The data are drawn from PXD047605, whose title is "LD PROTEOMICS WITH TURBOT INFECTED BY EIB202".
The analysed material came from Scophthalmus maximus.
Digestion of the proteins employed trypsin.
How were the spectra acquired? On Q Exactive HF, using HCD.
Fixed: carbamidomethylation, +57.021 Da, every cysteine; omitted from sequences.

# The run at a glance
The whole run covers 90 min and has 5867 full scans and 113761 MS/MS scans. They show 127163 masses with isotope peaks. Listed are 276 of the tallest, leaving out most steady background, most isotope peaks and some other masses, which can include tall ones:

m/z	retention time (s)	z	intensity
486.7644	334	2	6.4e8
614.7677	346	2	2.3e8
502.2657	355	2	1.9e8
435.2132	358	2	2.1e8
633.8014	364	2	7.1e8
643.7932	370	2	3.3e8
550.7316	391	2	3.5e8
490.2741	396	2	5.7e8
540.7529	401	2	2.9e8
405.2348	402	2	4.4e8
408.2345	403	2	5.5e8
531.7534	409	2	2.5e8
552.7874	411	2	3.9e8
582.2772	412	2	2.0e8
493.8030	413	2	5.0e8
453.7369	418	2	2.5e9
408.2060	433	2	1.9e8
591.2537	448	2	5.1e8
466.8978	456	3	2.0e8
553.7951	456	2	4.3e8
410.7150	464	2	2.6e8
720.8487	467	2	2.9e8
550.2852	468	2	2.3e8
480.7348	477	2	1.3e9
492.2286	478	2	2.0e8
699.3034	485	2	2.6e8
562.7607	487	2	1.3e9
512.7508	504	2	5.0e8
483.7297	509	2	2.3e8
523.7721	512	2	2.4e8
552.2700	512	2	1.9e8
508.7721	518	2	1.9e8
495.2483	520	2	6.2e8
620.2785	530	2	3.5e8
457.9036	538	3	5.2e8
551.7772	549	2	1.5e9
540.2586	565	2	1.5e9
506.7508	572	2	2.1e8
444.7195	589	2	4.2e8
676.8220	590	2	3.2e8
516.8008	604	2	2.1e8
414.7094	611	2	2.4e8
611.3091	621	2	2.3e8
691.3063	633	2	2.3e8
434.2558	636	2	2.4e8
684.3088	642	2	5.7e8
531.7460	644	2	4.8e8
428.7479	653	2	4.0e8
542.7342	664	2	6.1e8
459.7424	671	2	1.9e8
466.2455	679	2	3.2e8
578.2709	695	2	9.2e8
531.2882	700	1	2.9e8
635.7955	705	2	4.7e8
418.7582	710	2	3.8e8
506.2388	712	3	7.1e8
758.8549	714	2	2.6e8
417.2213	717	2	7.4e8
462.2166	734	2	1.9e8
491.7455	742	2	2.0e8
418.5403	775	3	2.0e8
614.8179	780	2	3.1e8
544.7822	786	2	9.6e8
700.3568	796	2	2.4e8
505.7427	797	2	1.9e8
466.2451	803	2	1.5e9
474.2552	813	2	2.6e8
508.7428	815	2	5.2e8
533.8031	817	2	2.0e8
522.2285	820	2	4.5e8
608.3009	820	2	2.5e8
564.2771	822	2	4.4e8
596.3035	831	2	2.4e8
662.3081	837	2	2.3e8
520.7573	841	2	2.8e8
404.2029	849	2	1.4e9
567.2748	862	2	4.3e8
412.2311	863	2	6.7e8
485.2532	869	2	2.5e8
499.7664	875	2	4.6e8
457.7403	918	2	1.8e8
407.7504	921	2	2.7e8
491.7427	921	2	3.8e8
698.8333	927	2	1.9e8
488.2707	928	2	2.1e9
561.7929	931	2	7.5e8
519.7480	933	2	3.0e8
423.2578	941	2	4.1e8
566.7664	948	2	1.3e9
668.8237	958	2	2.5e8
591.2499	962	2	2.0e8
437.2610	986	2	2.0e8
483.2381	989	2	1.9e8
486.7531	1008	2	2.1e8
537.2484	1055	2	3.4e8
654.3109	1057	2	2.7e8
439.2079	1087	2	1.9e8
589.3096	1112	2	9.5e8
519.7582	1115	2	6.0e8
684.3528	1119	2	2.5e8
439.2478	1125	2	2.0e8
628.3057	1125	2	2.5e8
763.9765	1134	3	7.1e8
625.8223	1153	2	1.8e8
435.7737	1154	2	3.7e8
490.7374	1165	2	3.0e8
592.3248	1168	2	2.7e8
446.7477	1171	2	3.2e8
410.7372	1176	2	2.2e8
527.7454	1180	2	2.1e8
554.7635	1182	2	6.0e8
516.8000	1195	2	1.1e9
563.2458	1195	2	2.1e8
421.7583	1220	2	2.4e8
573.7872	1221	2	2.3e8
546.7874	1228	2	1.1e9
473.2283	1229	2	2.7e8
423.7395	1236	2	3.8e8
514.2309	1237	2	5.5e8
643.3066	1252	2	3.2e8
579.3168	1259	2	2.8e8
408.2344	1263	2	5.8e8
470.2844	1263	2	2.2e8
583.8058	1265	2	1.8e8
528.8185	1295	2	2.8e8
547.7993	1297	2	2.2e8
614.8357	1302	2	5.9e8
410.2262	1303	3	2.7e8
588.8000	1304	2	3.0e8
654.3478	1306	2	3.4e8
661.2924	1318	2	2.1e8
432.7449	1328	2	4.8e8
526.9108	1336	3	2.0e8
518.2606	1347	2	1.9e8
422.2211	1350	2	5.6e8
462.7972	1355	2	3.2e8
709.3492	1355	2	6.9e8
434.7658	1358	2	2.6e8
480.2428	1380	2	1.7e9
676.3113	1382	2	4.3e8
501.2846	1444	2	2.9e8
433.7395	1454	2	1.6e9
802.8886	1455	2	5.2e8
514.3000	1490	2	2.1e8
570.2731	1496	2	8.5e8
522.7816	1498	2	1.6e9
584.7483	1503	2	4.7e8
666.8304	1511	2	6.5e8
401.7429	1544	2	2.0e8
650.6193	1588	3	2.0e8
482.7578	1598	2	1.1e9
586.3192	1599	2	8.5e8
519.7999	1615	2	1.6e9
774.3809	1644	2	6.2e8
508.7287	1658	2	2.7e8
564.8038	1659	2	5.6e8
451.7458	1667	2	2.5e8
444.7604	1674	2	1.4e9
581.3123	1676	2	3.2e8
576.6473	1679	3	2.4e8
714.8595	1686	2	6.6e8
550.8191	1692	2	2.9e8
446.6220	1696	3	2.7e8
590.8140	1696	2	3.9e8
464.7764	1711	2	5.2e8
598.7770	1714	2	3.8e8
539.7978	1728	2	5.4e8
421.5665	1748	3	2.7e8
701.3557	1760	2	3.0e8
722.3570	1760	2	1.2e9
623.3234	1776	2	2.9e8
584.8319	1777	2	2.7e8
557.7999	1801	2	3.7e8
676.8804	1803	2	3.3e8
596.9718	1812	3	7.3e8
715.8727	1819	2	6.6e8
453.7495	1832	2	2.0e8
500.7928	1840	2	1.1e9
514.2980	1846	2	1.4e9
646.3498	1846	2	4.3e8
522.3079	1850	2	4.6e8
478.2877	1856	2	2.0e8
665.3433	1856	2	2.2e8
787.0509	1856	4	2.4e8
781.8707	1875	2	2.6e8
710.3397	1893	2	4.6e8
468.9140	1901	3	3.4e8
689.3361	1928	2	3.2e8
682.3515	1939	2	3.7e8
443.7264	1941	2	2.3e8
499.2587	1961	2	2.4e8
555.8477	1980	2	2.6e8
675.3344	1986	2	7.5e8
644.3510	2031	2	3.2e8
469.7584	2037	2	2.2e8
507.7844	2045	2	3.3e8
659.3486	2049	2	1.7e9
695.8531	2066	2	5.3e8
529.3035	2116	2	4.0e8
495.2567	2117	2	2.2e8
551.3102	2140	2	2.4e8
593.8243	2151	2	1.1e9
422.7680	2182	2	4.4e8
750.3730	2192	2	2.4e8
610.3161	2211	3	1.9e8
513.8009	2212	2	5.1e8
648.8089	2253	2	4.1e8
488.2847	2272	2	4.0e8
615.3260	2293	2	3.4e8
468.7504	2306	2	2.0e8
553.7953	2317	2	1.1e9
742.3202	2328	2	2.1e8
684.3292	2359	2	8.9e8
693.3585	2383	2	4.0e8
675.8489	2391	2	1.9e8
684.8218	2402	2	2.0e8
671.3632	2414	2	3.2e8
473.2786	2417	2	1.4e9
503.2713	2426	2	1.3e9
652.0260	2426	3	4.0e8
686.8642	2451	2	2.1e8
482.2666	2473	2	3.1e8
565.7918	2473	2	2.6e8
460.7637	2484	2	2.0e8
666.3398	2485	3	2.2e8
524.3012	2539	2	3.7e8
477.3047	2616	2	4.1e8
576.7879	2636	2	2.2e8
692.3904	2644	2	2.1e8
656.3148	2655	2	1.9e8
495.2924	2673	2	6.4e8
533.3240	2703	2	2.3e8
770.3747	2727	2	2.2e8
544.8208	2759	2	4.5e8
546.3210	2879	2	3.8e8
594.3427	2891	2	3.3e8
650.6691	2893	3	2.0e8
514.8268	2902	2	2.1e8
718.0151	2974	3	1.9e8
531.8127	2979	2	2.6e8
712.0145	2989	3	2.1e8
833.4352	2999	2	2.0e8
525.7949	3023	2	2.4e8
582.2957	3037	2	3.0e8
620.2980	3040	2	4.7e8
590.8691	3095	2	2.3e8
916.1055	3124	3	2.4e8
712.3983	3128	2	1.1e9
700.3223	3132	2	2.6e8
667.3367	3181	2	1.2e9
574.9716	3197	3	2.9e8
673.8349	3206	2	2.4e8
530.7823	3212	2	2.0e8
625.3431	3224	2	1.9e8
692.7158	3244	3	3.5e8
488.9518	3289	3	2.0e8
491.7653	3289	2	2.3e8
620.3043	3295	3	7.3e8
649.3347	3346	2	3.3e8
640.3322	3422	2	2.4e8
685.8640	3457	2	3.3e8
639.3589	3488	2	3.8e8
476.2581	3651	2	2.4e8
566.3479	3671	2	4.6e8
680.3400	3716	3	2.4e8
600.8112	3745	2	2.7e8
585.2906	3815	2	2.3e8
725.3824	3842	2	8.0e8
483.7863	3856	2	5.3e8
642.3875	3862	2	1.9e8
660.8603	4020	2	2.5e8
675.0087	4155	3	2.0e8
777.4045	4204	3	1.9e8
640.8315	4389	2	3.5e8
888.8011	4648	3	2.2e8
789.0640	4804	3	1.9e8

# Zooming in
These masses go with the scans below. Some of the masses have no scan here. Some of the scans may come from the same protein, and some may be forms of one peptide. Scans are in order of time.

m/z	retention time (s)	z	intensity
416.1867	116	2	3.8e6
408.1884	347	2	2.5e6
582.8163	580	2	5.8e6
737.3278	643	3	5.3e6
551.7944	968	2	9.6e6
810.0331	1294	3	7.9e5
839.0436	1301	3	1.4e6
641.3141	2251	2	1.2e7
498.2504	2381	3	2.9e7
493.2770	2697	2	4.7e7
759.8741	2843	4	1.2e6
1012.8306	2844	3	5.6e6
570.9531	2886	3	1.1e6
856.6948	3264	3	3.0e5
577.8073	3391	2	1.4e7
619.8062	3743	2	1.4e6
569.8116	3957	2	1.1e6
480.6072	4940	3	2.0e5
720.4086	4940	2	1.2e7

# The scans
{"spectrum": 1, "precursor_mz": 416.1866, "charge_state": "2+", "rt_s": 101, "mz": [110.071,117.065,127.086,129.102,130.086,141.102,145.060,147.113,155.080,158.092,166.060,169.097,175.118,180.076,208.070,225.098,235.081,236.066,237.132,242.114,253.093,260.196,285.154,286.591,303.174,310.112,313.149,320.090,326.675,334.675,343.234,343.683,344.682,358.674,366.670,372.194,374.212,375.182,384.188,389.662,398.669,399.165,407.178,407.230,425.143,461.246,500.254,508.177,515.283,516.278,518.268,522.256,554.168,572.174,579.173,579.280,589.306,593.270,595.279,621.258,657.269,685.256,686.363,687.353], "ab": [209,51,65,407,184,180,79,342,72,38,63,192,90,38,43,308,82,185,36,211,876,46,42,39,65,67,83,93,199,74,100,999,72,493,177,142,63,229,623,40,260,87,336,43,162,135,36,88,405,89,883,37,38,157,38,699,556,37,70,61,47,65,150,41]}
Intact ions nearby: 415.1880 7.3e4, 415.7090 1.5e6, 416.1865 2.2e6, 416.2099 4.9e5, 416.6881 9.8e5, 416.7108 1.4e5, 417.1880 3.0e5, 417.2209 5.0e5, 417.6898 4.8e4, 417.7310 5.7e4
Peaks accounted for: 147.113 -> y1 +K, 260.196 -> y2 +L, 407.230 -> y3 +M[+15.9949], 522.256 -> y4 +D, 579.280 -> y5 +G, 358.674 -> y6^2+ +H, 253.093 -> b2 +DH, 310.112 -> b3 +G, 425.143 -> b4 +D, 572.174 -> b5 +M[+15.9949], 286.591 -> b5^2+, 685.256 -> b6 +L, 129.102 -> y1-H2O, 130.086 -> y1-NH3, 343.234 -> y3-CH4SO, 515.283 -> y5-CH4SO, 326.675 -> y6-CH4SO^2+, 235.081 -> b2-H2O, 508.177 -> b5-CH4SO, 554.168 -> b5-H2O, 621.258 -> b6-CH4SO, 225.098 -> a2, 384.188 -> precursor-CH4SO^2+, 407.178 -> precursor-H2O^2+, 320.090 -> int(GDM[+15.9949]), 110.071 -> immonium H
Hits:
- DHGDM[+15.9949]LK (99%)
Source protein: Gamma-glutamyl carboxylase (ggcx, A0A8D3D455)

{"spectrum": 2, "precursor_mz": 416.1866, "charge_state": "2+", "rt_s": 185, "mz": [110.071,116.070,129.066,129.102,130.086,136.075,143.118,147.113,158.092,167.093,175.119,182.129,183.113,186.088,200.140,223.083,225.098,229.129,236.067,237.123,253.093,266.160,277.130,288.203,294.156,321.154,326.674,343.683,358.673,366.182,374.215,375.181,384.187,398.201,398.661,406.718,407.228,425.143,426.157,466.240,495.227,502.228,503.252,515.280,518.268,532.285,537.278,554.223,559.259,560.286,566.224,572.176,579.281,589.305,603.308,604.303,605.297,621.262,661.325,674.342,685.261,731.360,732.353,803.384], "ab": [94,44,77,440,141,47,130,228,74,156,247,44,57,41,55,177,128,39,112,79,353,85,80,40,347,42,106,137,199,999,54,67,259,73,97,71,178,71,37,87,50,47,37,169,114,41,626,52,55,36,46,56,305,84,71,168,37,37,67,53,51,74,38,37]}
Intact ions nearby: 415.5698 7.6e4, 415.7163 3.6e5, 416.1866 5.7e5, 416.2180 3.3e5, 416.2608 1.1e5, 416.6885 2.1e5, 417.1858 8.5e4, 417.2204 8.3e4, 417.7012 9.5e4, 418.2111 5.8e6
The same precursor as scan 1. The peaks in common include scan 1's b2, b4, b5, b6, y1, y3, y5 and y6^2+.
Peaks accounted for: 147.113 -> y1 +K, 407.228 -> y3 +M[+15.9949]L, 579.281 -> y5 +GD, 358.673 -> y6^2+ +H, 253.093 -> b2 +DH, 425.143 -> b4 +GD, 572.176 -> b5 +M[+15.9949], 685.261 -> b6 +L, 129.102 -> y1-H2O, 130.086 -> y1-NH3, 515.280 -> y5-CH4SO, 326.674 -> y6-CH4SO^2+, 621.262 -> b6-CH4SO, 225.098 -> a2, 384.187 -> precursor-CH4SO^2+, 110.071 -> immonium H
Hits:
- DHGDM[+15.9949]LK (99%)
Source protein: Gamma-glutamyl carboxylase (ggcx, A0A8D3D455)

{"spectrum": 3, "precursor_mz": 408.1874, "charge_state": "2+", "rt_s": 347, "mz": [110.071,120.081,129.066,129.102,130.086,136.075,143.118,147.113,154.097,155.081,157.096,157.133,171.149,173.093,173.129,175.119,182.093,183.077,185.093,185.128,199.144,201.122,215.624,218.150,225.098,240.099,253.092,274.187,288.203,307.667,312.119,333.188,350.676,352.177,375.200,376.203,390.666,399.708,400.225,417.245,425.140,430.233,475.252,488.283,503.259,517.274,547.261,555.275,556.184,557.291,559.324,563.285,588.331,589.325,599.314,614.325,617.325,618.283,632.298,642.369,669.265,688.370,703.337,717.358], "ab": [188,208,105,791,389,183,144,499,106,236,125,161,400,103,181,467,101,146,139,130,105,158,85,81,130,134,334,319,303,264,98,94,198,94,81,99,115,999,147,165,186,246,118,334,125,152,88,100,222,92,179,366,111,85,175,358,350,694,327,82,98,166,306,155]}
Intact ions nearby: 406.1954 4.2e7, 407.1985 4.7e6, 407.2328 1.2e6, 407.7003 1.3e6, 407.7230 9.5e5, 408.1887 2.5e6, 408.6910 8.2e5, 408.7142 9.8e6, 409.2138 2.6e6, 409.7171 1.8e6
Relative to scan 1, this peptide measures about 16.00 Da lighter. The peaks in common include scan 1's b2, b4 and y1. Moved by the same mass, divided by the ion's charge: that scan's b5 to 556.184, b6 to 669.265, y5 to 563.285, y6^2+ to 350.676.
Peaks accounted for: 147.113 -> y1 +K, 563.285 -> y5, 350.676 -> y6^2+ +H, 253.092 -> b2 +DH, 425.140 -> b4 +GD, 556.184 -> b5 +M, 669.265 -> b6 +L, 129.102 -> y1-H2O, 130.086 -> y1-NH3, 225.098 -> a2, 110.071 -> immonium H
Hits:
- DHGDMLK (90%)
Source protein: Gamma-glutamyl carboxylase (ggcx, A0A8D3D455)

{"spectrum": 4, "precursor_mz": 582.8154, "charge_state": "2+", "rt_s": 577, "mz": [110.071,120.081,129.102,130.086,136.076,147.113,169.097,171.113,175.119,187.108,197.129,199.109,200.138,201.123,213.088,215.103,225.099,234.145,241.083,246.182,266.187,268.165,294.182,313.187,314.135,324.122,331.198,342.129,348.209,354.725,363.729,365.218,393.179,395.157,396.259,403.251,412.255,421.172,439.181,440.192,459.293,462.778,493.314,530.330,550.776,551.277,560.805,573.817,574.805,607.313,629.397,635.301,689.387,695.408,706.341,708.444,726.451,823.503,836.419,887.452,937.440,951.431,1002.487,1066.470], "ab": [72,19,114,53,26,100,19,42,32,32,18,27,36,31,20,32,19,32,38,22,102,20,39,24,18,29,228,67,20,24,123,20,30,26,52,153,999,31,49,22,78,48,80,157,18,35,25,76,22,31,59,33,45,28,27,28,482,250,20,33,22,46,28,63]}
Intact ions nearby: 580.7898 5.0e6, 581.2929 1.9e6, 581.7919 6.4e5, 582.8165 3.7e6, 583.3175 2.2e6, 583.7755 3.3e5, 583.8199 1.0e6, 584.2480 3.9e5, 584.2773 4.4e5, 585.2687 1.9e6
Peaks accounted for: 147.113 -> y1 +K, 234.145 -> y2 +S, 331.198 -> y3 +P, 459.293 -> y4 +K, 530.330 -> y5 +A, 629.397 -> y6 +V, 726.451 -> y7 +P, 363.729 -> y7^2+, 823.503 -> y8 +P, 412.255 -> y8^2+, 462.778 -> y9^2+ +T, 241.083 -> b2 +[-17.0265]-QE, 342.129 -> b3 +T, 439.181 -> b4 +P, 635.301 -> b6 +PV, 706.341 -> b7 +A, 129.102 -> y1-H2O, 130.086 -> y1-NH3, 313.187 -> y3-H2O, 708.444 -> y7-H2O, 354.725 -> y7-H2O^2+, 403.251 -> y8-H2O^2+, 324.122 -> b3-H2O, 421.172 -> b4-H2O, 213.088 -> a2, 314.135 -> a3, 607.313 -> a6, 573.817 -> precursor-H2O^2+, 171.113 -> int(VA), 197.129 -> int(PV), 199.109 -> int(TP), 200.138 -> int(AK), 268.165 -> int(PVA), 294.182 -> int(PPV), 365.218 -> int(PPVA), 396.259 -> int(PVAK), 493.314 -> int(PPVAK)
Hits:
- [-17.0265]-QETPPVAKPSK (99%)
Source protein: Gamma-glutamyl carboxylase (ggcx, A0A8D3D455)

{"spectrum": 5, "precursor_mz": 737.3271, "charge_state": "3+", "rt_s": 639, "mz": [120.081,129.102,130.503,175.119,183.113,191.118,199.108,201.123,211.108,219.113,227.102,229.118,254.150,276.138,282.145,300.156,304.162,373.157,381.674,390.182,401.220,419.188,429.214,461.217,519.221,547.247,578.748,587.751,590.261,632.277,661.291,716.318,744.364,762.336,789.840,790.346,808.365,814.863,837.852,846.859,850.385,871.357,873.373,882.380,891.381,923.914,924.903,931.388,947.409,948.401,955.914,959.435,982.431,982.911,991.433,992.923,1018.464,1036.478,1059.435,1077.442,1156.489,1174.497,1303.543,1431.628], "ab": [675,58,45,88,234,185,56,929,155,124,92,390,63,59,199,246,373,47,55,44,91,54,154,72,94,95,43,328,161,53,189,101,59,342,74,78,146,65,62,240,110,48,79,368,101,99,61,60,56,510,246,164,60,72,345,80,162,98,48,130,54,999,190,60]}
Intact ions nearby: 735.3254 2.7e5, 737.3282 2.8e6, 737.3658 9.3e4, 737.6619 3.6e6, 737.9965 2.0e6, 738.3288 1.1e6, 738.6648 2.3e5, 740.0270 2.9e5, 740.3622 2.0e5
Peaks accounted for: 175.119 -> y1 +R, 304.162 -> y2 +E, 419.188 -> y3 +D, 547.247 -> y4 +Q, 661.291 -> y5 +N, 762.336 -> y6 +T, 381.674 -> y6^2+, 891.381 -> y7 +E, 948.401 -> y8 +G, 1077.442 -> y9 +E, 1174.497 -> y10 +P, 587.751 -> y10^2+, 1303.543 -> y11 +E, 1431.628 -> y12 +K, 716.318 -> y12^2+, 789.840 -> y13^2+ +M[+15.9949], 846.859 -> y14^2+ +N, 882.380 -> y15^2+ +A, 955.914 -> y16^2+ +F, 991.433 -> y17^2+ +A, 229.118 -> b2 +EV, 300.156 -> b3 +A, 1036.478 -> b9, 373.157 -> y6-NH3^2+, 873.373 -> y7-H2O, 1059.435 -> y9-H2O, 1156.489 -> y10-H2O, 578.748 -> y10-H2O^2+, 814.863 -> y14-CH4SO^2+, 837.852 -> y14-H2O^2+, 850.385 -> y15-CH4SO^2+, 923.914 -> y16-CH4SO^2+, 959.435 -> y17-CH4SO^2+, 982.431 -> y17-H2O^2+, 982.911 -> y17-NH3^2+, 211.108 -> b2-H2O, 282.145 -> b3-H2O, 429.214 -> b4-H2O, 1018.464 -> b9-H2O, 201.123 -> a2, 191.118 -> int(AF-CO), 199.108 -> int(EP-CO), 219.113 -> int(AF), 227.102 -> int(EP), 276.138 -> int(M[+15.9949]K), 390.182 -> int(NM[+15.9949]K), 461.217 -> int(ANM[+15.9949]K), 519.221 -> int(NM[+15.9949]KE), 120.081 -> immonium F, 790.346 -> y13^2+ M+1
Hits:
- EVAFANM[+15.9949]KEPEGETNQDER (99%)
Source protein: Gamma-glutamyl carboxylase (ggcx, A0A8D3D455)

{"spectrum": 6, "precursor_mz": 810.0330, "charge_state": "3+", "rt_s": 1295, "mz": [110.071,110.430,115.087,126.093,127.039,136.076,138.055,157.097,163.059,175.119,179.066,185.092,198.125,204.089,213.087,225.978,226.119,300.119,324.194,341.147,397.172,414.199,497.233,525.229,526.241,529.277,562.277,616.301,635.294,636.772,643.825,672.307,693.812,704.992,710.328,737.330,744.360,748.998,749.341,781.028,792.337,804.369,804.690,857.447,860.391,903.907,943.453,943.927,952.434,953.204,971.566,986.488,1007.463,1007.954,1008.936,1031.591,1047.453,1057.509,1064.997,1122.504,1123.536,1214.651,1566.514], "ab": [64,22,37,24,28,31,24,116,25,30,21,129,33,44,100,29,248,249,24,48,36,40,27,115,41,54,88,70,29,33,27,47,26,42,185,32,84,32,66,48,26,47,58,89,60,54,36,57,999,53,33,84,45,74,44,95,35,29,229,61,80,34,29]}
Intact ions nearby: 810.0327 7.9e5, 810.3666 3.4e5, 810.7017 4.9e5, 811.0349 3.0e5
Peaks accounted for: 175.119 -> y1 +R, 529.277 -> y5, 616.301 -> y6 +S, 744.360 -> y7 +Q, 857.447 -> y8 +I, 986.488 -> y9 +E, 1123.536 -> y10 +H, 562.277 -> y10^2+, 860.391 -> y15^2+, 903.907 -> y16^2+ +S, 952.434 -> y17^2+ +P, 1064.997 -> y19^2+ +PQ, 710.328 -> y19^3+, 1122.504 -> y20^2+ +D, 185.092 -> b2 +SP, 300.119 -> b3 +D, 397.172 -> b4 +P, 525.229 -> b5 +Q, 635.294 -> y11-NH3^2+, 943.927 -> y17-NH3^2+, 1007.463 -> y18-H2O^2+, 1007.954 -> y18-NH3^2+, 157.097 -> a2, 497.233 -> a5, 198.125 -> int(PQ-CO), 213.087 -> int(PD), 226.119 -> int(PQ), 341.147 -> int(DPQ), 110.071 -> immonium H, 136.076 -> immonium Y
Hits:
- SPDPQPSSSCVYHEIQSPGAER (99%)
Source protein: Gamma-glutamyl carboxylase (ggcx, A0A8D3D455)

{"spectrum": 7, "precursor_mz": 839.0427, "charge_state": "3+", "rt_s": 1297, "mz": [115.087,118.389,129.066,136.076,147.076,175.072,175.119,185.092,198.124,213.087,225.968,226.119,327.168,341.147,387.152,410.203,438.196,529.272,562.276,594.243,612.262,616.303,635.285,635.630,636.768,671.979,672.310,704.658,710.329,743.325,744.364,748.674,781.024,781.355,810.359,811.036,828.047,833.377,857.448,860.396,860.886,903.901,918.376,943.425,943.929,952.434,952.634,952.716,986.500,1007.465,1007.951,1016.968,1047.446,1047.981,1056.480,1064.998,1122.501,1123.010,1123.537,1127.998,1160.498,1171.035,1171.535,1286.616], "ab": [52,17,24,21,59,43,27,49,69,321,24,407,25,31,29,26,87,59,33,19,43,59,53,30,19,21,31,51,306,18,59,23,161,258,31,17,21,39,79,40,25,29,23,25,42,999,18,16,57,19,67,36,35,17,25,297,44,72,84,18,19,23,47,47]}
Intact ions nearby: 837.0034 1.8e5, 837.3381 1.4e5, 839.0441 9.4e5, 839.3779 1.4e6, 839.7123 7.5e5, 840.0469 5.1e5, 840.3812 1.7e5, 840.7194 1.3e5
Relative to scan 6, the neutral mass is about 87.03 Da heavier. Shared peaks include that scan's y9, y10, y10^2+, y15^2+, y16^2+, y17^2+, y19^2+ and y20^2+. Moved by the same mass: that scan's b3 to 387.152 (b4 here), b5 to 612.262 (b6 here).
Peaks accounted for: 175.119 -> y1 +R, 529.272 -> y5, 616.303 -> y6 +S, 744.364 -> y7 +Q, 857.448 -> y8 +I, 986.500 -> y9 +E, 1123.537 -> y10 +H, 562.276 -> y10^2+, 1286.616 -> y11 +Y, 860.396 -> y15^2+, 903.901 -> y16^2+ +S, 952.434 -> y17^2+ +P, 1064.998 -> y19^2+ +PQ, 1122.501 -> y20^2+ +D, 748.674 -> y20^3+, 1171.035 -> y21^2+ +P, 781.024 -> y21^3+, 175.072 -> b2 +SS, 387.152 -> b4 +PD, 612.262 -> b6 +PQ, 635.285 -> y11-NH3^2+, 943.425 -> y17-H2O^2+, 943.929 -> y17-NH3^2+, 1007.465 -> y18-H2O^2+, 1007.951 -> y18-NH3^2+, 1056.480 -> y19-NH3^2+, 594.243 -> b6-H2O, 147.076 -> a2, 833.377 -> precursor-NH3^3+, 129.066 -> int(GA), 185.092 -> int(SP), 198.124 -> int(PQ-CO), 213.087 -> int(PD), 226.119 -> int(PQ), 341.147 -> int(DPQ), 410.203 -> int(PQPS), 438.196 -> int(PDPQ), 136.076 -> immonium Y, 781.355 -> y21^3+ M+1, 1123.010 -> y20^2+ M+1, 1171.535 -> y21^2+ M+1
Hits:
- SSPDPQPSSSCVYHEIQSPGAER (99%)
Source protein: Gamma-glutamyl carboxylase (ggcx, A0A8D3D455)

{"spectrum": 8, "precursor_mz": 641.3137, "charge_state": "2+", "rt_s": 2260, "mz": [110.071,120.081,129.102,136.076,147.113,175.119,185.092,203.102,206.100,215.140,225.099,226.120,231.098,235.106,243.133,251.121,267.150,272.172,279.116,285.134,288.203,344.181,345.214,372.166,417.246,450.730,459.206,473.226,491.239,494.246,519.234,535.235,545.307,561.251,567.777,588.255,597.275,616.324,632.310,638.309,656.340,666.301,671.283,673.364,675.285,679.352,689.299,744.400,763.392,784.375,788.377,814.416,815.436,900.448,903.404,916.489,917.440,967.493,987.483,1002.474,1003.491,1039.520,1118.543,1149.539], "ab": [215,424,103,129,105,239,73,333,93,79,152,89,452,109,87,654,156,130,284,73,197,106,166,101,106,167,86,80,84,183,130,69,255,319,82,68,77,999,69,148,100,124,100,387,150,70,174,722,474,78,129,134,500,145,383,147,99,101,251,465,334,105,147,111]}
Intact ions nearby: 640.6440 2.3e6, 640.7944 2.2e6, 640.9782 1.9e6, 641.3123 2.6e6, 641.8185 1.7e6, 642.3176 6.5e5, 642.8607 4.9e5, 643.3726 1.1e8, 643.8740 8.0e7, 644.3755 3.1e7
Peaks accounted for: 175.119 -> y1 +R, 288.203 -> y2 +L, 616.324 -> y5 +PAC, 763.392 -> y6 +F, 900.448 -> y7 +H, 450.730 -> y7^2+, 987.483 -> y8 +S, 494.246 -> y8^2+, 567.777 -> y9^2+ +F, 519.234 -> b4, 666.301 -> b5 +F, 267.150 -> a2, 491.239 -> a4, 638.309 -> a5, 632.310 -> precursor-H2O^2+, 372.166 -> int(FSH), 110.071 -> immonium H, 120.081 -> immonium F
Hits:
- FFSHFPACLR (99%)
Source protein: Gamma-glutamyl carboxylase (ggcx, A0A8D3D455)
Probable co-eluting peptide: MFVDLNPDSDK/2 at m/z 640.80, with 147.113 -> y1, 279.116 -> b2, 561.251 -> y5, 788.377 -> y7, 903.404 -> y8, 1002.474 -> y9, 1149.539 -> y10

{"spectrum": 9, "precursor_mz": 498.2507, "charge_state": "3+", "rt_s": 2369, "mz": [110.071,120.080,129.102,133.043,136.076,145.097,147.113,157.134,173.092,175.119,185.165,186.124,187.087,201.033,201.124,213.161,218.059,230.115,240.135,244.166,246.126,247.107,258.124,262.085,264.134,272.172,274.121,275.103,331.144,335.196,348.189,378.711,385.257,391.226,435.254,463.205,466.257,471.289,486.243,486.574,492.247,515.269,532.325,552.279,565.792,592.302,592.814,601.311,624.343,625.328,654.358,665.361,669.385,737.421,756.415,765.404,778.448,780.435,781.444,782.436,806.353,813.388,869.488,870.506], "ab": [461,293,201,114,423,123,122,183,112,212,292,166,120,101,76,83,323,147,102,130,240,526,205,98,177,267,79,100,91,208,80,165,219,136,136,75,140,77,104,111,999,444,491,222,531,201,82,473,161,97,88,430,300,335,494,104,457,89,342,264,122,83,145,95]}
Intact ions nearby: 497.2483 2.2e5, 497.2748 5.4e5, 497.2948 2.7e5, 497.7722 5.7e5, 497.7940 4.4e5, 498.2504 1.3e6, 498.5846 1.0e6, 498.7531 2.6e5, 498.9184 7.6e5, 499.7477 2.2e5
Peaks accounted for: 175.119 -> y1 +R, 272.172 -> y2 +P, 385.257 -> y3 +L, 532.325 -> y4 +F, 669.385 -> y5 +H, 335.196 -> y5^2+, 756.415 -> y6 +S, 378.711 -> y6^2+, 435.254 -> y7^2+ +L, 515.269 -> y8^2+ +C, 565.792 -> y9^2+ +T, 601.311 -> y10^2+ +A, 592.302 -> y10-H2O^2+, 274.121 -> b2-H2O, 275.103 -> b2-NH3, 806.353 -> b7-H2O, 264.134 -> a2, 492.247 -> precursor-H2O^3+, 145.097 -> int(AT-CO), 173.092 -> int(AT), 201.124 -> int(LS), 262.085 -> int(TC), 110.071 -> immonium H, 120.080 -> immonium F, 133.043 -> immonium C(cam), 136.076 -> immonium Y
Hits:
- QYATCLSHFLPR (99%)
Source protein: Gamma-glutamyl carboxylase (ggcx, A0A8D3D455)

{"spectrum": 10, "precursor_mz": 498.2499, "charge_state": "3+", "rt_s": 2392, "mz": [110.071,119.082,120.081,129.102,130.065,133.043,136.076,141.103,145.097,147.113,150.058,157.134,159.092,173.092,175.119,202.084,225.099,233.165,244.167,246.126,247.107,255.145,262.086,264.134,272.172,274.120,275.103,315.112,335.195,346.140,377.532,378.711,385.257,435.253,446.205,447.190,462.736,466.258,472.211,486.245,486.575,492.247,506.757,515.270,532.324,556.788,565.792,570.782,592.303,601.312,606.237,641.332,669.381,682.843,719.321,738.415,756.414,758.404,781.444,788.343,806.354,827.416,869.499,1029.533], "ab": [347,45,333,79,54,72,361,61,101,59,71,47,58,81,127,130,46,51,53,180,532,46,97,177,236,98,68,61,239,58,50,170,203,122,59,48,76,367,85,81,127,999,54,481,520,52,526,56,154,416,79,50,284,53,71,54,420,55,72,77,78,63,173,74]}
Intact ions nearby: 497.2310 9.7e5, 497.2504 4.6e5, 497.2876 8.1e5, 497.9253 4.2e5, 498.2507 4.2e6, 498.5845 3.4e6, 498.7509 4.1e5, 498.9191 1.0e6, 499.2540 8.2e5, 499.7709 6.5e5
Same precursor as scan 9 and at about the same time. The peaks in common include scan 9's y5, y5^2+, y6, y6^2+, y7^2+, y8^2+, y9^2+ and y10^2+.
Peaks accounted for: 175.119 -> y1 +R, 272.172 -> y2 +P, 385.257 -> y3 +L, 532.324 -> y4 +F, 669.381 -> y5 +H, 335.195 -> y5^2+, 756.414 -> y6 +S, 378.711 -> y6^2+, 869.499 -> y7 +L, 435.253 -> y7^2+, 1029.533 -> y8 +C, 515.270 -> y8^2+, 565.792 -> y9^2+ +T, 377.532 -> y9^3+, 601.312 -> y10^2+ +A, 682.843 -> y11^2+ +Y, 255.145 -> y2-NH3, 506.757 -> y8-NH3^2+, 556.788 -> y9-H2O^2+, 592.303 -> y10-H2O^2+, 274.120 -> b2-H2O, 275.103 -> b2-NH3, 346.140 -> b3-NH3, 446.205 -> b4-H2O, 447.190 -> b4-NH3, 606.237 -> b5-H2O, 719.321 -> b6-H2O, 806.354 -> b7-H2O, 472.211 -> b8-H2O^2+, 264.134 -> a2, 492.247 -> precursor-H2O^3+, 145.097 -> int(AT-CO), 173.092 -> int(AT), 225.099 -> int(SH), 262.086 -> int(TC), 110.071 -> immonium H, 120.081 -> immonium F, 133.043 -> immonium C(cam), 136.076 -> immonium Y
Hits:
- QYATCLSHFLPR (99%)
Source protein: Gamma-glutamyl carboxylase (ggcx, A0A8D3D455)

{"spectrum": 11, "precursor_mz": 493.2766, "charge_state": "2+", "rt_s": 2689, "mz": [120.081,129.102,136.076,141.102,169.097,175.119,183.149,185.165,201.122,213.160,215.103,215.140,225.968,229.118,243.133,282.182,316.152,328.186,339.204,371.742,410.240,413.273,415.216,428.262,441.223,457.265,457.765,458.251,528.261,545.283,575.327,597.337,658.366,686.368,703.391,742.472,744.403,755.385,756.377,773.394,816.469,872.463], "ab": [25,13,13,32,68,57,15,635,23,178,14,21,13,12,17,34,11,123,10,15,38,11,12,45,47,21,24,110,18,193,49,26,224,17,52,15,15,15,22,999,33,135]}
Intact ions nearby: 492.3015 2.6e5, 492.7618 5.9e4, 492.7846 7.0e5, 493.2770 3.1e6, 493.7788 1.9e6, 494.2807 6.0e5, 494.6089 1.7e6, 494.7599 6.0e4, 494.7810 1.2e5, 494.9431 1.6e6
Peaks accounted for: 175.119 -> y1 +R, 458.251 -> y3 +PW, 545.283 -> y4 +S, 658.366 -> y5 +L, 773.394 -> y6 +D, 872.463 -> y7 +V, 213.160 -> b2 +LV, 328.186 -> b3 +D, 441.223 -> y3-NH3, 528.261 -> y4-NH3, 755.385 -> y6-H2O, 185.165 -> a2, 201.122 -> int(LS), 215.103 -> int(VD), 229.118 -> int(DL), 316.152 -> int(DLS), 415.216 -> int(VDLS)
Hits:
- LVDLSPWR (99%)
Source protein: Gamma-glutamyl carboxylase (ggcx, A0A8D3D455)

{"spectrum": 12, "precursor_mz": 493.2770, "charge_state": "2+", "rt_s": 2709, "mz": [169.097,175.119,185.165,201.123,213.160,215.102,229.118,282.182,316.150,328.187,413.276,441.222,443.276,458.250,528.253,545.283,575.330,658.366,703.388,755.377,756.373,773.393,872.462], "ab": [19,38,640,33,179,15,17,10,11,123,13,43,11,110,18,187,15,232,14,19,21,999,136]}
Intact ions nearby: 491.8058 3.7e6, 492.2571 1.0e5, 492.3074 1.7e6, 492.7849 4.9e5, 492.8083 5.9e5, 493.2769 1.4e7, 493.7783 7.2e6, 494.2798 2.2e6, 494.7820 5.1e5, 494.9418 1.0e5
The same precursor as scan 11 and at about the same time. The peaks in common include that scan's b2, b3, y1, y3, y4, y5, y6 and y7.
Peaks accounted for: 175.119 -> y1 +R, 458.250 -> y3 +PW, 545.283 -> y4 +S, 658.366 -> y5 +L, 773.393 -> y6 +D, 872.462 -> y7 +V, 213.160 -> b2 +LV, 328.187 -> b3 +D, 441.222 -> y3-NH3, 528.253 -> y4-NH3, 755.377 -> y6-H2O, 756.373 -> y6-NH3, 185.165 -> a2, 201.123 -> int(LS), 215.102 -> int(VD), 229.118 -> int(DL), 316.150 -> int(DLS)
Hits:
- LVDLSPWR (99%)
Source protein: Gamma-glutamyl carboxylase (ggcx, A0A8D3D455)

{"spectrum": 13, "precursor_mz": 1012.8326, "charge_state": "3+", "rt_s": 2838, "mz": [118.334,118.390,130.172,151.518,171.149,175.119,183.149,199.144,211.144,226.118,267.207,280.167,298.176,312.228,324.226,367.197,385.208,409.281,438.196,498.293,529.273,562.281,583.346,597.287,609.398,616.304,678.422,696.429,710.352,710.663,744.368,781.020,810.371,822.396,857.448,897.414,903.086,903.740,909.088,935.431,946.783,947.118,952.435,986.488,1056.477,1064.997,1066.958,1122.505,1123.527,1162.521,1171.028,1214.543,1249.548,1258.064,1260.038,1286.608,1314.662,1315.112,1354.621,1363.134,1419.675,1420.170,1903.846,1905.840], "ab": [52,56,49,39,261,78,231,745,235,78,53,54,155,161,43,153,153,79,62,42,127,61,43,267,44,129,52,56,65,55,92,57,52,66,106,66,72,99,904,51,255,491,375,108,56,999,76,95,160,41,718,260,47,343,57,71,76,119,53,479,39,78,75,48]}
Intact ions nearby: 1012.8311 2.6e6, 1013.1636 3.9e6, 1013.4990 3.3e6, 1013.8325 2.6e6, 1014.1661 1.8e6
Compared with scan 7, the neutral mass is about 521.37 Da heavier. Shared peaks include that scan's y8, y9, y10^2+, y11, y17^2+, y19^2+, y20^2+ and y21^2+. Shifted by that mass: scan 7's b2 to 696.429 (b7 here).
Peaks accounted for: 175.119 -> y1 +R, 529.273 -> y5, 616.304 -> y6 +S, 744.368 -> y7 +Q, 857.448 -> y8 +I, 986.488 -> y9 +E, 562.281 -> y10^2+ +H, 1286.608 -> y11 +Y, 1903.846 -> y17, 952.435 -> y17^2+, 1064.997 -> y19^2+ +PQ, 1122.505 -> y20^2+ +D, 1171.028 -> y21^2+ +P, 1214.543 -> y22^2+ +S, 1258.064 -> y23^2+ +S, 1363.134 -> y25^2+ +PL, 909.088 -> y25^3+, 1419.675 -> y26^2+ +L, 946.783 -> y26^3+, 199.144 -> b2 +VV, 312.228 -> b3 +L, 409.281 -> b4 +P, 609.398 -> b6 +LS, 696.429 -> b7 +S, 1056.477 -> y19-NH3^2+, 1162.521 -> y21-NH3^2+, 1249.548 -> y23-NH3^2+, 1354.621 -> y25-NH3^2+, 678.422 -> b7-H2O, 171.149 -> a2, 183.149 -> int(LP-CO), 211.144 -> int(LP), 226.118 -> int(PQ), 280.167 -> int(PLS-H2O), 298.176 -> int(PLS), 324.226 -> int(LPL), 385.208 -> int(PLSS), 438.196 -> int(PDPQ), 597.287 -> int(PLSSPD), 947.118 -> y26^3+ M+1, 1420.170 -> y26^2+ M+1
Hits:
- VVLPLSSPDPQPSSSCVYHEIQSPGAER (99%)
Source protein: Gamma-glutamyl carboxylase (ggcx, A0A8D3D455)

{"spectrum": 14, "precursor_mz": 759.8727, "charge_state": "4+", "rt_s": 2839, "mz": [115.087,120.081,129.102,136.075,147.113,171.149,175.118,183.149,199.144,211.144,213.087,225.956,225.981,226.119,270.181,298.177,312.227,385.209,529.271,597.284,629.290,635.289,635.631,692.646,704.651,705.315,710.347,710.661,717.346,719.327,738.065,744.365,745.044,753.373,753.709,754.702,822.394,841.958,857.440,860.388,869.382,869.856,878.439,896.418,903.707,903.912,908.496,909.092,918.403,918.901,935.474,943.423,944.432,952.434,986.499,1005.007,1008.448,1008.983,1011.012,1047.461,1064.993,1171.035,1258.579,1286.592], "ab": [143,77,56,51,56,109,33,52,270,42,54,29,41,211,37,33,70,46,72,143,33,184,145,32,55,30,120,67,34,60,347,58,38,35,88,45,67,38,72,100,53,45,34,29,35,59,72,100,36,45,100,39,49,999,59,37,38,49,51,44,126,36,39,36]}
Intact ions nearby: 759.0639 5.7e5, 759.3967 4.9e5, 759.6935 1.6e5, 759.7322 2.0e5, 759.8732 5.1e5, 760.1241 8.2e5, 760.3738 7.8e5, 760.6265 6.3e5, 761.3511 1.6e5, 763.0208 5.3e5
Same neutral mass as scan 13, in a different charge state and at about the same time. Shared peaks include scan 13's y7, y8, y9, y11, y17^2+, y19^2+, y21^2+ and y25^3+.
Peaks accounted for: 175.118 -> y1 +R, 529.271 -> y5, 744.365 -> y7 +QS, 857.440 -> y8 +I, 986.499 -> y9 +E, 1286.592 -> y11 +YH, 860.388 -> y15^2+, 903.912 -> y16^2+ +S, 952.434 -> y17^2+ +P, 635.289 -> y17^3+, 1064.993 -> y19^2+ +PQ, 1171.035 -> y21^2+ +PD, 909.092 -> y25^3+, 199.144 -> b2 +VV, 312.227 -> b3 +L, 908.496 -> b9, 943.423 -> y17-H2O^2+, 171.149 -> a2, 183.149 -> int(LP-CO), 211.144 -> int(LP), 213.087 -> int(PD), 226.119 -> int(PQ), 298.177 -> int(PLS), 385.209 -> int(PLSS), 597.284 -> int(PLSSPD), 136.075 -> immonium Y
Hits:
- VVLPLSSPDPQPSSSCVYHEIQSPGAER (90%)
Source protein: Gamma-glutamyl carboxylase (ggcx, A0A8D3D455)

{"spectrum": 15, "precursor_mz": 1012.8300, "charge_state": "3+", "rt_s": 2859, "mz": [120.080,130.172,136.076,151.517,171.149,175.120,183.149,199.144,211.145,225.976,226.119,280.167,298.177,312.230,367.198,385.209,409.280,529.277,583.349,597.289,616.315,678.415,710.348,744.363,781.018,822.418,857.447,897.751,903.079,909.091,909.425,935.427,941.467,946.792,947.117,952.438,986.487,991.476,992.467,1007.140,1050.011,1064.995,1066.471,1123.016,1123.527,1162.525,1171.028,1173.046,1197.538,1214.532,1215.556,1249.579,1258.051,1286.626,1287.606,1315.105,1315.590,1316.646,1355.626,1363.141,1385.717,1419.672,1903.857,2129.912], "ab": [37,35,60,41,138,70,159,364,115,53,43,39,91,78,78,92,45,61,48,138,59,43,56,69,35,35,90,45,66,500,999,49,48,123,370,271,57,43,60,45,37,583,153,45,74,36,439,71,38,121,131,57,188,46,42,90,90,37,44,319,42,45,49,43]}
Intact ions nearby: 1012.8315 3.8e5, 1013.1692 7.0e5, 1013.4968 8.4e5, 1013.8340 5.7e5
Same neutral mass as scan 14, at another charge and at about the same time. The peaks in common include that scan's y5, y7, y8, y9, y17^2+, y19^2+, y21^2+ and y25^3+.
Peaks accounted for: 175.120 -> y1 +R, 529.277 -> y5, 616.315 -> y6 +S, 744.363 -> y7 +Q, 857.447 -> y8 +I, 986.487 -> y9 +E, 1123.527 -> y10 +H, 1286.626 -> y11 +Y, 1903.857 -> y17, 952.438 -> y17^2+, 1064.995 -> y19^2+ +PQ, 1171.028 -> y21^2+ +PD, 1214.532 -> y22^2+ +S, 1258.051 -> y23^2+ +S, 1363.141 -> y25^2+ +PL, 909.091 -> y25^3+, 1419.672 -> y26^2+ +L, 199.144 -> b2 +VV, 312.230 -> b3 +L, 409.280 -> b4 +P, 1162.525 -> y21-NH3^2+, 678.415 -> b7-H2O, 171.149 -> a2, 1007.140 -> precursor-NH3^3+, 183.149 -> int(LP-CO), 211.145 -> int(LP), 226.119 -> int(PQ), 280.167 -> int(PLS-H2O), 298.177 -> int(PLS), 385.209 -> int(PLSS), 597.289 -> int(PLSSPD), 136.076 -> immonium Y, 909.425 -> y25^3+ M+1
Hits:
- VVLPLSSPDPQPSSSCVYHEIQSPGAER (99%)
Source protein: Gamma-glutamyl carboxylase (ggcx, A0A8D3D455)

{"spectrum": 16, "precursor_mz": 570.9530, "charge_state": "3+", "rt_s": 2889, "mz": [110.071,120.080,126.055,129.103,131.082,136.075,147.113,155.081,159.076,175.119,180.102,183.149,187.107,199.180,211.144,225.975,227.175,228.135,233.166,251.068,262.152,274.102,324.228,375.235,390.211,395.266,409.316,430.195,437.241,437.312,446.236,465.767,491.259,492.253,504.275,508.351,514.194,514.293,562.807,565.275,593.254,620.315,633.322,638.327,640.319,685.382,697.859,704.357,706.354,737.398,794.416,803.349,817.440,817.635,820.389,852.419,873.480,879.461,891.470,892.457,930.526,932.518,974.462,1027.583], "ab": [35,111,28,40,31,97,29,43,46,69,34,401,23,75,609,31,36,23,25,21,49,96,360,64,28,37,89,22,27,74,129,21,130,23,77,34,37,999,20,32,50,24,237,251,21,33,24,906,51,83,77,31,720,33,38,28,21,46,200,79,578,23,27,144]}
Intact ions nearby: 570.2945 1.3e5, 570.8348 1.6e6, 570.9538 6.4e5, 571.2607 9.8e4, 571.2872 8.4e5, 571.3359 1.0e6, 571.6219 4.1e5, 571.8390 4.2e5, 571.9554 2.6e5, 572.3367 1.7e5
Peaks accounted for: 175.119 -> y1 +R, 262.152 -> y2 +S, 390.211 -> y3 +Q, 491.259 -> y4 +T, 638.327 -> y5 +F, 737.398 -> y6 +V, 794.416 -> y7 +G, 891.470 -> y8 +P, 446.236 -> y8^2+, 159.076 -> b2 +TG, 274.102 -> b3 +D, 430.195 -> b5 +VG, 593.254 -> b6 +Y, 706.354 -> b7 +L, 820.389 -> b8 +N, 974.462 -> b10 +PG, 620.315 -> y5-H2O, 437.241 -> y8-H2O^2+, 803.349 -> b8-NH3, 131.082 -> a2, 565.275 -> precursor-NH3^3+, 120.080 -> immonium F, 136.075 -> immonium Y
Hits:
- TGDVGYLNPGVFTQSR (99%)
Source protein: Gamma-glutamyl carboxylase (ggcx, A0A8D3D455)

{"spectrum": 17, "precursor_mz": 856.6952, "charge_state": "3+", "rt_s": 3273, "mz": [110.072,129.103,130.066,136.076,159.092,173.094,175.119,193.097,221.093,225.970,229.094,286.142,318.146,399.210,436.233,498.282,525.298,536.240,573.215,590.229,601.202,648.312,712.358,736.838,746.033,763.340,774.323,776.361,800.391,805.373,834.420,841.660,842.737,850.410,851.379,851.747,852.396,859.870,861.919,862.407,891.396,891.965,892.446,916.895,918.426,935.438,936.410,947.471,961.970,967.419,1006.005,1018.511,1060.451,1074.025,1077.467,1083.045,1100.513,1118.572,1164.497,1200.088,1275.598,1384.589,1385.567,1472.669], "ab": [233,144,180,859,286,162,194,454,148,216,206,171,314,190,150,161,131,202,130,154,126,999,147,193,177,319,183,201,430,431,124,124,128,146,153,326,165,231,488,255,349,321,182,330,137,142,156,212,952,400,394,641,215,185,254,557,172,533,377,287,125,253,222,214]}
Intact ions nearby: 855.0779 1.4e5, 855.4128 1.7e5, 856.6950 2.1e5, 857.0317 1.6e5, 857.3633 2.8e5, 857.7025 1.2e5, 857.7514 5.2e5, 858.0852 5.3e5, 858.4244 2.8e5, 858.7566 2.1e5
Peaks accounted for: 175.119 -> y1 +R, 399.210 -> y3 +HS, 498.282 -> y4 +V, 776.361 -> y6 +MM[+15.9949], 891.396 -> y7 +D, 1077.467 -> y8 +W, 1164.497 -> y9 +S, 1384.589 -> y11 +GY, 774.323 -> y12^2+ +Y, 916.895 -> y15^2+ +N[+0.9840]GL, 967.419 -> y16^2+ +T, 1060.451 -> y17^2+ +W, 221.093 -> b2 +GY, 712.358 -> y6-CH4SO, 193.097 -> a2, 286.142 -> int(N[+0.9840]GL), 110.072 -> immonium H, 136.076 -> immonium Y, 159.092 -> immonium W
Hits:
- GYNNWTN[+0.9840]GLYGYSWDMM[+15.9949]VHSR (40%)
- GYNNWTN[+0.9840]GLYGYSWDM[+15.9949]MVHSR (35%)
These differ only in where the modification sits.
Source protein: Gamma-glutamyl carboxylase (ggcx, A0A8D3D455), if the peptide is right

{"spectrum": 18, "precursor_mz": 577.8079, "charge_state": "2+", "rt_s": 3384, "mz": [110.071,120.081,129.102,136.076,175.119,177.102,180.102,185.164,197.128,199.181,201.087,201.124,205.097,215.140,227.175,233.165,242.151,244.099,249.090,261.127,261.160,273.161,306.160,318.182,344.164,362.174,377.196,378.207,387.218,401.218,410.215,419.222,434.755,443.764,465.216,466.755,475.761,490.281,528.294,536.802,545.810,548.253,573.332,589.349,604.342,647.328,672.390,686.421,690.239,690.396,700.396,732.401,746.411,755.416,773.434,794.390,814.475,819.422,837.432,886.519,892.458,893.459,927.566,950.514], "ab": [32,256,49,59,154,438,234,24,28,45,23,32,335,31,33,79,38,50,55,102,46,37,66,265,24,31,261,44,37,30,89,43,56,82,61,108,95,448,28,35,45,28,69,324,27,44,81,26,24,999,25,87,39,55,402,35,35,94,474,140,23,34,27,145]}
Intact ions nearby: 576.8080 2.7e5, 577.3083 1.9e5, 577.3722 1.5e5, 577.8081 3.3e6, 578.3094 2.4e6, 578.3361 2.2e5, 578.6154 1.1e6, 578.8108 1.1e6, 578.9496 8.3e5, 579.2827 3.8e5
Peaks accounted for: 175.119 -> y1 +R, 306.160 -> y2 +M, 377.196 -> y3 +A, 490.281 -> y4 +I, 589.349 -> y5 +V, 690.396 -> y6 +T, 837.432 -> y7 +M[+15.9949], 419.222 -> y7^2+, 950.514 -> y8 +L, 475.761 -> y8^2+, 205.097 -> b2 +GF, 318.182 -> b3 +L, 465.216 -> b4 +M[+15.9949], 672.390 -> y6-H2O, 773.434 -> y7-CH4SO, 819.422 -> y7-H2O, 387.218 -> y7-CH4SO^2+, 410.215 -> y7-H2O^2+, 886.519 -> y8-CH4SO, 443.764 -> y8-CH4SO^2+, 466.755 -> y8-H2O^2+, 401.218 -> b4-CH4SO, 548.253 -> b5-H2O, 647.328 -> b6-H2O, 177.102 -> a2, 545.810 -> precursor-CH4SO^2+, 201.124 -> int(TV), 233.165 -> int(FL-CO), 249.090 -> int(M[+15.9949]T), 261.127 -> int(LM[+15.9949]), 261.160 -> int(FL), 344.164 -> int(LM[+15.9949]T-H2O), 362.174 -> int(LM[+15.9949]T), 120.081 -> immonium F
Hits:
- GFLM[+15.9949]TVIAMR (99%)
Source protein: Gamma-glutamyl carboxylase (ggcx, A0A8D3D455)

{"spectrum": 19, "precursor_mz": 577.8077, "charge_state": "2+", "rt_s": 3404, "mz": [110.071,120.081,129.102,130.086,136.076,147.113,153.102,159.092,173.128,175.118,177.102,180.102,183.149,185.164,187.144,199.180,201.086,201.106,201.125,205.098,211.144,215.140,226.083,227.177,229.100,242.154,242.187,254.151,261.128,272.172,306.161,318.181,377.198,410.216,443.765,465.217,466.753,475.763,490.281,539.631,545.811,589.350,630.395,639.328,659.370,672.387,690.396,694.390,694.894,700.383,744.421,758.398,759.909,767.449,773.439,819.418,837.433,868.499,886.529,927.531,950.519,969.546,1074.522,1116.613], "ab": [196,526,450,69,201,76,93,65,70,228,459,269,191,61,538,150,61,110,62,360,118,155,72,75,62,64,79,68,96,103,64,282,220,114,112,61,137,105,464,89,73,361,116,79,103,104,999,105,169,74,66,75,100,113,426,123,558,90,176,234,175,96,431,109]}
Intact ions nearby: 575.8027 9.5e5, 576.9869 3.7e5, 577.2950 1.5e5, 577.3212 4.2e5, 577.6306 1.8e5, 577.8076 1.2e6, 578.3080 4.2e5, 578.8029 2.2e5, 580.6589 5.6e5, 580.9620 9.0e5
Same precursor as scan 18 and at about the same time. Shared peaks include that scan's y2, y3, y4, y5, y6, y7, y8 and y8^2+.
Peaks accounted for: 175.118 -> y1 +R, 306.161 -> y2 +M, 377.198 -> y3 +A, 490.281 -> y4 +I, 589.350 -> y5 +V, 690.396 -> y6 +T, 837.433 -> y7 +M[+15.9949], 950.519 -> y8 +L, 475.763 -> y8^2+, 205.098 -> b2 +GF, 318.181 -> b3 +L, 465.217 -> b4 +M[+15.9949], 672.387 -> y6-H2O, 773.439 -> y7-CH4SO, 819.418 -> y7-H2O, 410.216 -> y7-H2O^2+, 443.765 -> y8-CH4SO^2+, 466.753 -> y8-H2O^2+, 177.102 -> a2, 545.811 -> precursor-CH4SO^2+, 173.128 -> int(TV-CO), 201.125 -> int(TV), 261.128 -> int(LM[+15.9949]), 120.081 -> immonium F
Hits:
- GFLM[+15.9949]TVIAMR (99%)
Source protein: Gamma-glutamyl carboxylase (ggcx, A0A8D3D455)

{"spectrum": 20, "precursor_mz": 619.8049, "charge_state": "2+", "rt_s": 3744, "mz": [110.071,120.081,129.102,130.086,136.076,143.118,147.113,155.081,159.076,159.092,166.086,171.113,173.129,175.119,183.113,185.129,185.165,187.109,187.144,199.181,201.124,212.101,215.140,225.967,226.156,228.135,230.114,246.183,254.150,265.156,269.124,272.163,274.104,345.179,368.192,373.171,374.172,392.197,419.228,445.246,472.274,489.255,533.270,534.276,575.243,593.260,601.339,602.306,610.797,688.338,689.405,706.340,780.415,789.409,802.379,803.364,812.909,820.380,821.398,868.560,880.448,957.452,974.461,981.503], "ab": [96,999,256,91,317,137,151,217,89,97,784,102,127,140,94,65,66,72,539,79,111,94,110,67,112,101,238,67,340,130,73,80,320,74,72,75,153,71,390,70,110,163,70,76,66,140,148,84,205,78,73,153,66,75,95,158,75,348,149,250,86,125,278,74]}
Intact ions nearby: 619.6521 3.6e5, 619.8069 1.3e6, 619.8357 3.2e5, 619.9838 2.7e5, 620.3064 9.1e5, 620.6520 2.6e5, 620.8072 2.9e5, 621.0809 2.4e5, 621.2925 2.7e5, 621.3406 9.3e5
Against scan 16, the neutral mass is about 472.24 Da lighter. The peaks in common include scan 16's b2, b3, b6, b7, b8 and b10. Shifted by that mass: scan 16's y5 to 166.086 (y1 here), y6 to 265.156 (y2 here), y8 to 419.228 (y4 here).
Peaks accounted for: 166.086 -> y1 +F, 265.156 -> y2 +V, 419.228 -> y4 +PG, 533.270 -> y5 +N, 159.076 -> b2 +TG, 274.104 -> b3 +D, 373.171 -> b4 +V, 593.260 -> b6 +GY, 706.340 -> b7 +L, 820.380 -> b8 +N, 974.461 -> b10 +PG, 575.243 -> b6-H2O, 688.338 -> b7-H2O, 802.379 -> b8-H2O, 803.364 -> b8-NH3, 345.179 -> a4, 610.797 -> precursor-H2O^2+, 155.081 -> int(PG), 212.101 -> int(NP), 228.135 -> int(LN), 254.150 -> int(PGV), 269.124 -> int(NPG), 368.192 -> int(NPGV), 120.081 -> immonium F, 136.076 -> immonium Y
Hits:
- TGDVGYLNPGVF (99%)
Source protein: Gamma-glutamyl carboxylase (ggcx, A0A8D3D455)

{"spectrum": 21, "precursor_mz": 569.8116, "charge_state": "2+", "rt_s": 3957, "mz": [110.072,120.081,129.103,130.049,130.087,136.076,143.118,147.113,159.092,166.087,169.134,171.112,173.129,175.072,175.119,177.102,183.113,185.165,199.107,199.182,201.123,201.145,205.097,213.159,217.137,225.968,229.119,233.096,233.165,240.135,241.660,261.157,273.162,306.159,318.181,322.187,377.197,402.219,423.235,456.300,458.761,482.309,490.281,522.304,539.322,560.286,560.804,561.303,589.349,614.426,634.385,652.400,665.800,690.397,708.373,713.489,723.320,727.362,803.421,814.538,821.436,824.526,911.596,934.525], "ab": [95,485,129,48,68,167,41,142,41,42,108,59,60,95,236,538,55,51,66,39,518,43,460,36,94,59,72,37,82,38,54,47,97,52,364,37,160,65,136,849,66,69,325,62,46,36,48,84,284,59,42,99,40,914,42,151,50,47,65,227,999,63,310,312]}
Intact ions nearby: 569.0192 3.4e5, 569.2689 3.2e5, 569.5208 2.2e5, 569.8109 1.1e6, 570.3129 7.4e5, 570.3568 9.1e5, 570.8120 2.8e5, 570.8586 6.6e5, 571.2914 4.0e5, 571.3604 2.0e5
Compared with scan 19, the neutral mass is about 15.99 Da lighter. The peaks in common include that scan's b2, b3, y1, y2, y3, y4, y5 and y6. Shifted by that mass: that scan's y7 to 821.436, y8 to 934.525.
Peaks accounted for: 175.119 -> y1 +R, 306.159 -> y2 +M, 377.197 -> y3 +A, 490.281 -> y4 +I, 589.349 -> y5 +V, 690.397 -> y6 +T, 821.436 -> y7 +M, 934.525 -> y8 +L, 205.097 -> b2 +GF, 318.181 -> b3 +L, 803.421 -> y7-H2O, 402.219 -> y7-H2O^2+, 458.761 -> y8-H2O^2+, 177.102 -> a2, 560.804 -> precursor-H2O^2+, 173.129 -> int(TV-CO), 183.113 -> int(TV-H2O), 185.165 -> int(VI-CO), 201.123 -> int(TV), 213.159 -> int(VI), 233.096 -> int(MT), 120.081 -> immonium F
Hits:
- GFLMTVIAMR (99%)
Source protein: Gamma-glutamyl carboxylase (ggcx, A0A8D3D455)
Probable co-eluting peptide: DLPTVQLLIK/2 at m/z 570.36, with 147.113 -> y1, 229.119 -> b2, 614.426 -> y5, 713.489 -> y6, 814.538 -> y7, 911.596 -> y8

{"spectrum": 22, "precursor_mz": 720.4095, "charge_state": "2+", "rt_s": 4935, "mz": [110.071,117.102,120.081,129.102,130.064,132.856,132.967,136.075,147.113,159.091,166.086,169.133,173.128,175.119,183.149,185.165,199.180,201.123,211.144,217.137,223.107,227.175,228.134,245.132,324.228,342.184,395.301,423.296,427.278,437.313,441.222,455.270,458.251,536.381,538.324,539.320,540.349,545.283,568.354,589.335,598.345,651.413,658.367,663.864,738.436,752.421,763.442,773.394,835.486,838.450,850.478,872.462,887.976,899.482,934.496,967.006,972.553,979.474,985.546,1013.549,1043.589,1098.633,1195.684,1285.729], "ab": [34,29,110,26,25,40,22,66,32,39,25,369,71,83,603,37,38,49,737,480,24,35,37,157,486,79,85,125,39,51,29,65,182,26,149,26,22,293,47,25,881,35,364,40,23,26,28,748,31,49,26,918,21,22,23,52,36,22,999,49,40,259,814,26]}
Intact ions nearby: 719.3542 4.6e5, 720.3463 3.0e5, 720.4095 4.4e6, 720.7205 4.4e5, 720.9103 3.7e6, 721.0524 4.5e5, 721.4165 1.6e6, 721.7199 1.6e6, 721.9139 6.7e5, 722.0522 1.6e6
Compared with scan 12, the neutral mass is about 454.26 Da heavier. Recurring here: scan 12's y1, y3, y4, y5, y6 and y7.
Peaks accounted for: 175.119 -> y1 +R, 458.251 -> y3 +PW, 545.283 -> y4 +S, 658.367 -> y5 +L, 773.394 -> y6 +D, 872.462 -> y7 +V, 985.546 -> y8 +L, 1098.633 -> y9 +L, 1195.684 -> y10 +P, 598.345 -> y10^2+, 663.864 -> y11^2+ +M, 245.132 -> b2 +LM, 342.184 -> b3 +P, 455.270 -> b4 +L, 568.354 -> b5 +L, 441.222 -> y3-NH3, 589.335 -> y10-H2O^2+, 217.137 -> a2, 173.128 -> int(LS-CO), 183.149 -> int(PL-CO), 199.180 -> int(LL-CO), 201.123 -> int(LS), 211.144 -> int(PL), 227.175 -> int(LL), 324.228 -> int(PLL), 423.296 -> int(PLLV), 538.324 -> int(PLLVD), 159.091 -> immonium W
Hits:
- LMPLLVDLSPWR (99%)
Source protein: Gamma-glutamyl carboxylase (ggcx, A0A8D3D455)

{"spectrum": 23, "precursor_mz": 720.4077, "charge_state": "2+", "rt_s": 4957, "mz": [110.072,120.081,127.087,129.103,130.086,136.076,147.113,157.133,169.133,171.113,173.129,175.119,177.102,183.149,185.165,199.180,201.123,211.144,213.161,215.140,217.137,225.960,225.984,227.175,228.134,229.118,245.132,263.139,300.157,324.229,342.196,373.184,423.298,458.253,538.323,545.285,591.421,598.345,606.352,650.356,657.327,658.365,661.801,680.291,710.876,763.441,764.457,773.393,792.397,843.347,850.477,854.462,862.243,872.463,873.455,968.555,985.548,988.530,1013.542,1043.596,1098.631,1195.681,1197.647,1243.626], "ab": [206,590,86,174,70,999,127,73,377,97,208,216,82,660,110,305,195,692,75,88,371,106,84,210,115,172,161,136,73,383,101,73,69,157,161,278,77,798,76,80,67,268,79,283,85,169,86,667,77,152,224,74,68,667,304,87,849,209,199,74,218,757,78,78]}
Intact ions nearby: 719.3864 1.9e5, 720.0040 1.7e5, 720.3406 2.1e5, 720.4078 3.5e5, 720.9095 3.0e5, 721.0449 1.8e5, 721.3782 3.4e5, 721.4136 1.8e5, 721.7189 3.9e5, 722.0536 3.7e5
Same precursor as scan 22 and at about the same time. Recurring here: scan 22's y4, y5, y6, y7, y8, y9, y10 and y10^2+.
Peaks accounted for: 175.119 -> y1 +R, 458.253 -> y3 +PW, 545.285 -> y4 +S, 658.365 -> y5 +L, 773.393 -> y6 +D, 872.463 -> y7 +V, 985.548 -> y8 +L, 1098.631 -> y9 +L, 1195.681 -> y10 +P, 598.345 -> y10^2+, 245.132 -> b2 +LM, 217.137 -> a2, 324.229 -> int(PLL), 423.298 -> int(PLLV), 538.323 -> int(PLLVD)
Hits:
- LMPLLVDLSPWR (99%)
Source protein: Gamma-glutamyl carboxylase (ggcx, A0A8D3D455)

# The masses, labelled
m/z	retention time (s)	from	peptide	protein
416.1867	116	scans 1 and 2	DHGDM[+15.9949]LK	ggcx
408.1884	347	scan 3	DHGDMLK	ggcx
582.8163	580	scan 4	[-17.0265]-QETPPVAKPSK	ggcx
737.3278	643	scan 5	EVAFANM[+15.9949]KEPEGETNQDER	ggcx
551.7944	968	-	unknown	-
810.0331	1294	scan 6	SPDPQPSSSCVYHEIQSPGAER	ggcx
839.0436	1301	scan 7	SSPDPQPSSSCVYHEIQSPGAER	ggcx
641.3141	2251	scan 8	FFSHFPACLR	ggcx
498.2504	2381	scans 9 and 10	QYATCLSHFLPR	ggcx
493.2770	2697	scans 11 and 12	LVDLSPWR	ggcx
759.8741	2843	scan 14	VVLPLSSPDPQPSSSCVYHEIQSPGAER	ggcx
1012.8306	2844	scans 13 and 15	VVLPLSSPDPQPSSSCVYHEIQSPGAER	ggcx
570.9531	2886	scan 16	TGDVGYLNPGVFTQSR	ggcx
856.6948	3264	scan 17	GYNNWTN[+0.9840]GLYGYSWDMM[+15.9949]VHSR (only a guess)	ggcx, if the peptide is right
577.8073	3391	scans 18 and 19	GFLM[+15.9949]TVIAMR	ggcx
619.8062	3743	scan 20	TGDVGYLNPGVF	ggcx
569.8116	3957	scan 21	GFLMTVIAMR	ggcx
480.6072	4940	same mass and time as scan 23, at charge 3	LMPLLVDLSPWR	ggcx
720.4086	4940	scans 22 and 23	LMPLLVDLSPWR	ggcx

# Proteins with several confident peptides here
- Scans 1, 2, 3, 4, 5, 6, 7, 8, 9, 10, 11, 12, 13, 14, 15, 16, 18, 19, 20, 21, 22 and 23: 13 peptides of Gamma-glutamyl carboxylase (ggcx, A0A8D3D455). These scans cover residues 323-371, 436-451, 455-473, 518-529, 718-727 and 742-760 of its 770 residues. Scan 17 may belong here too.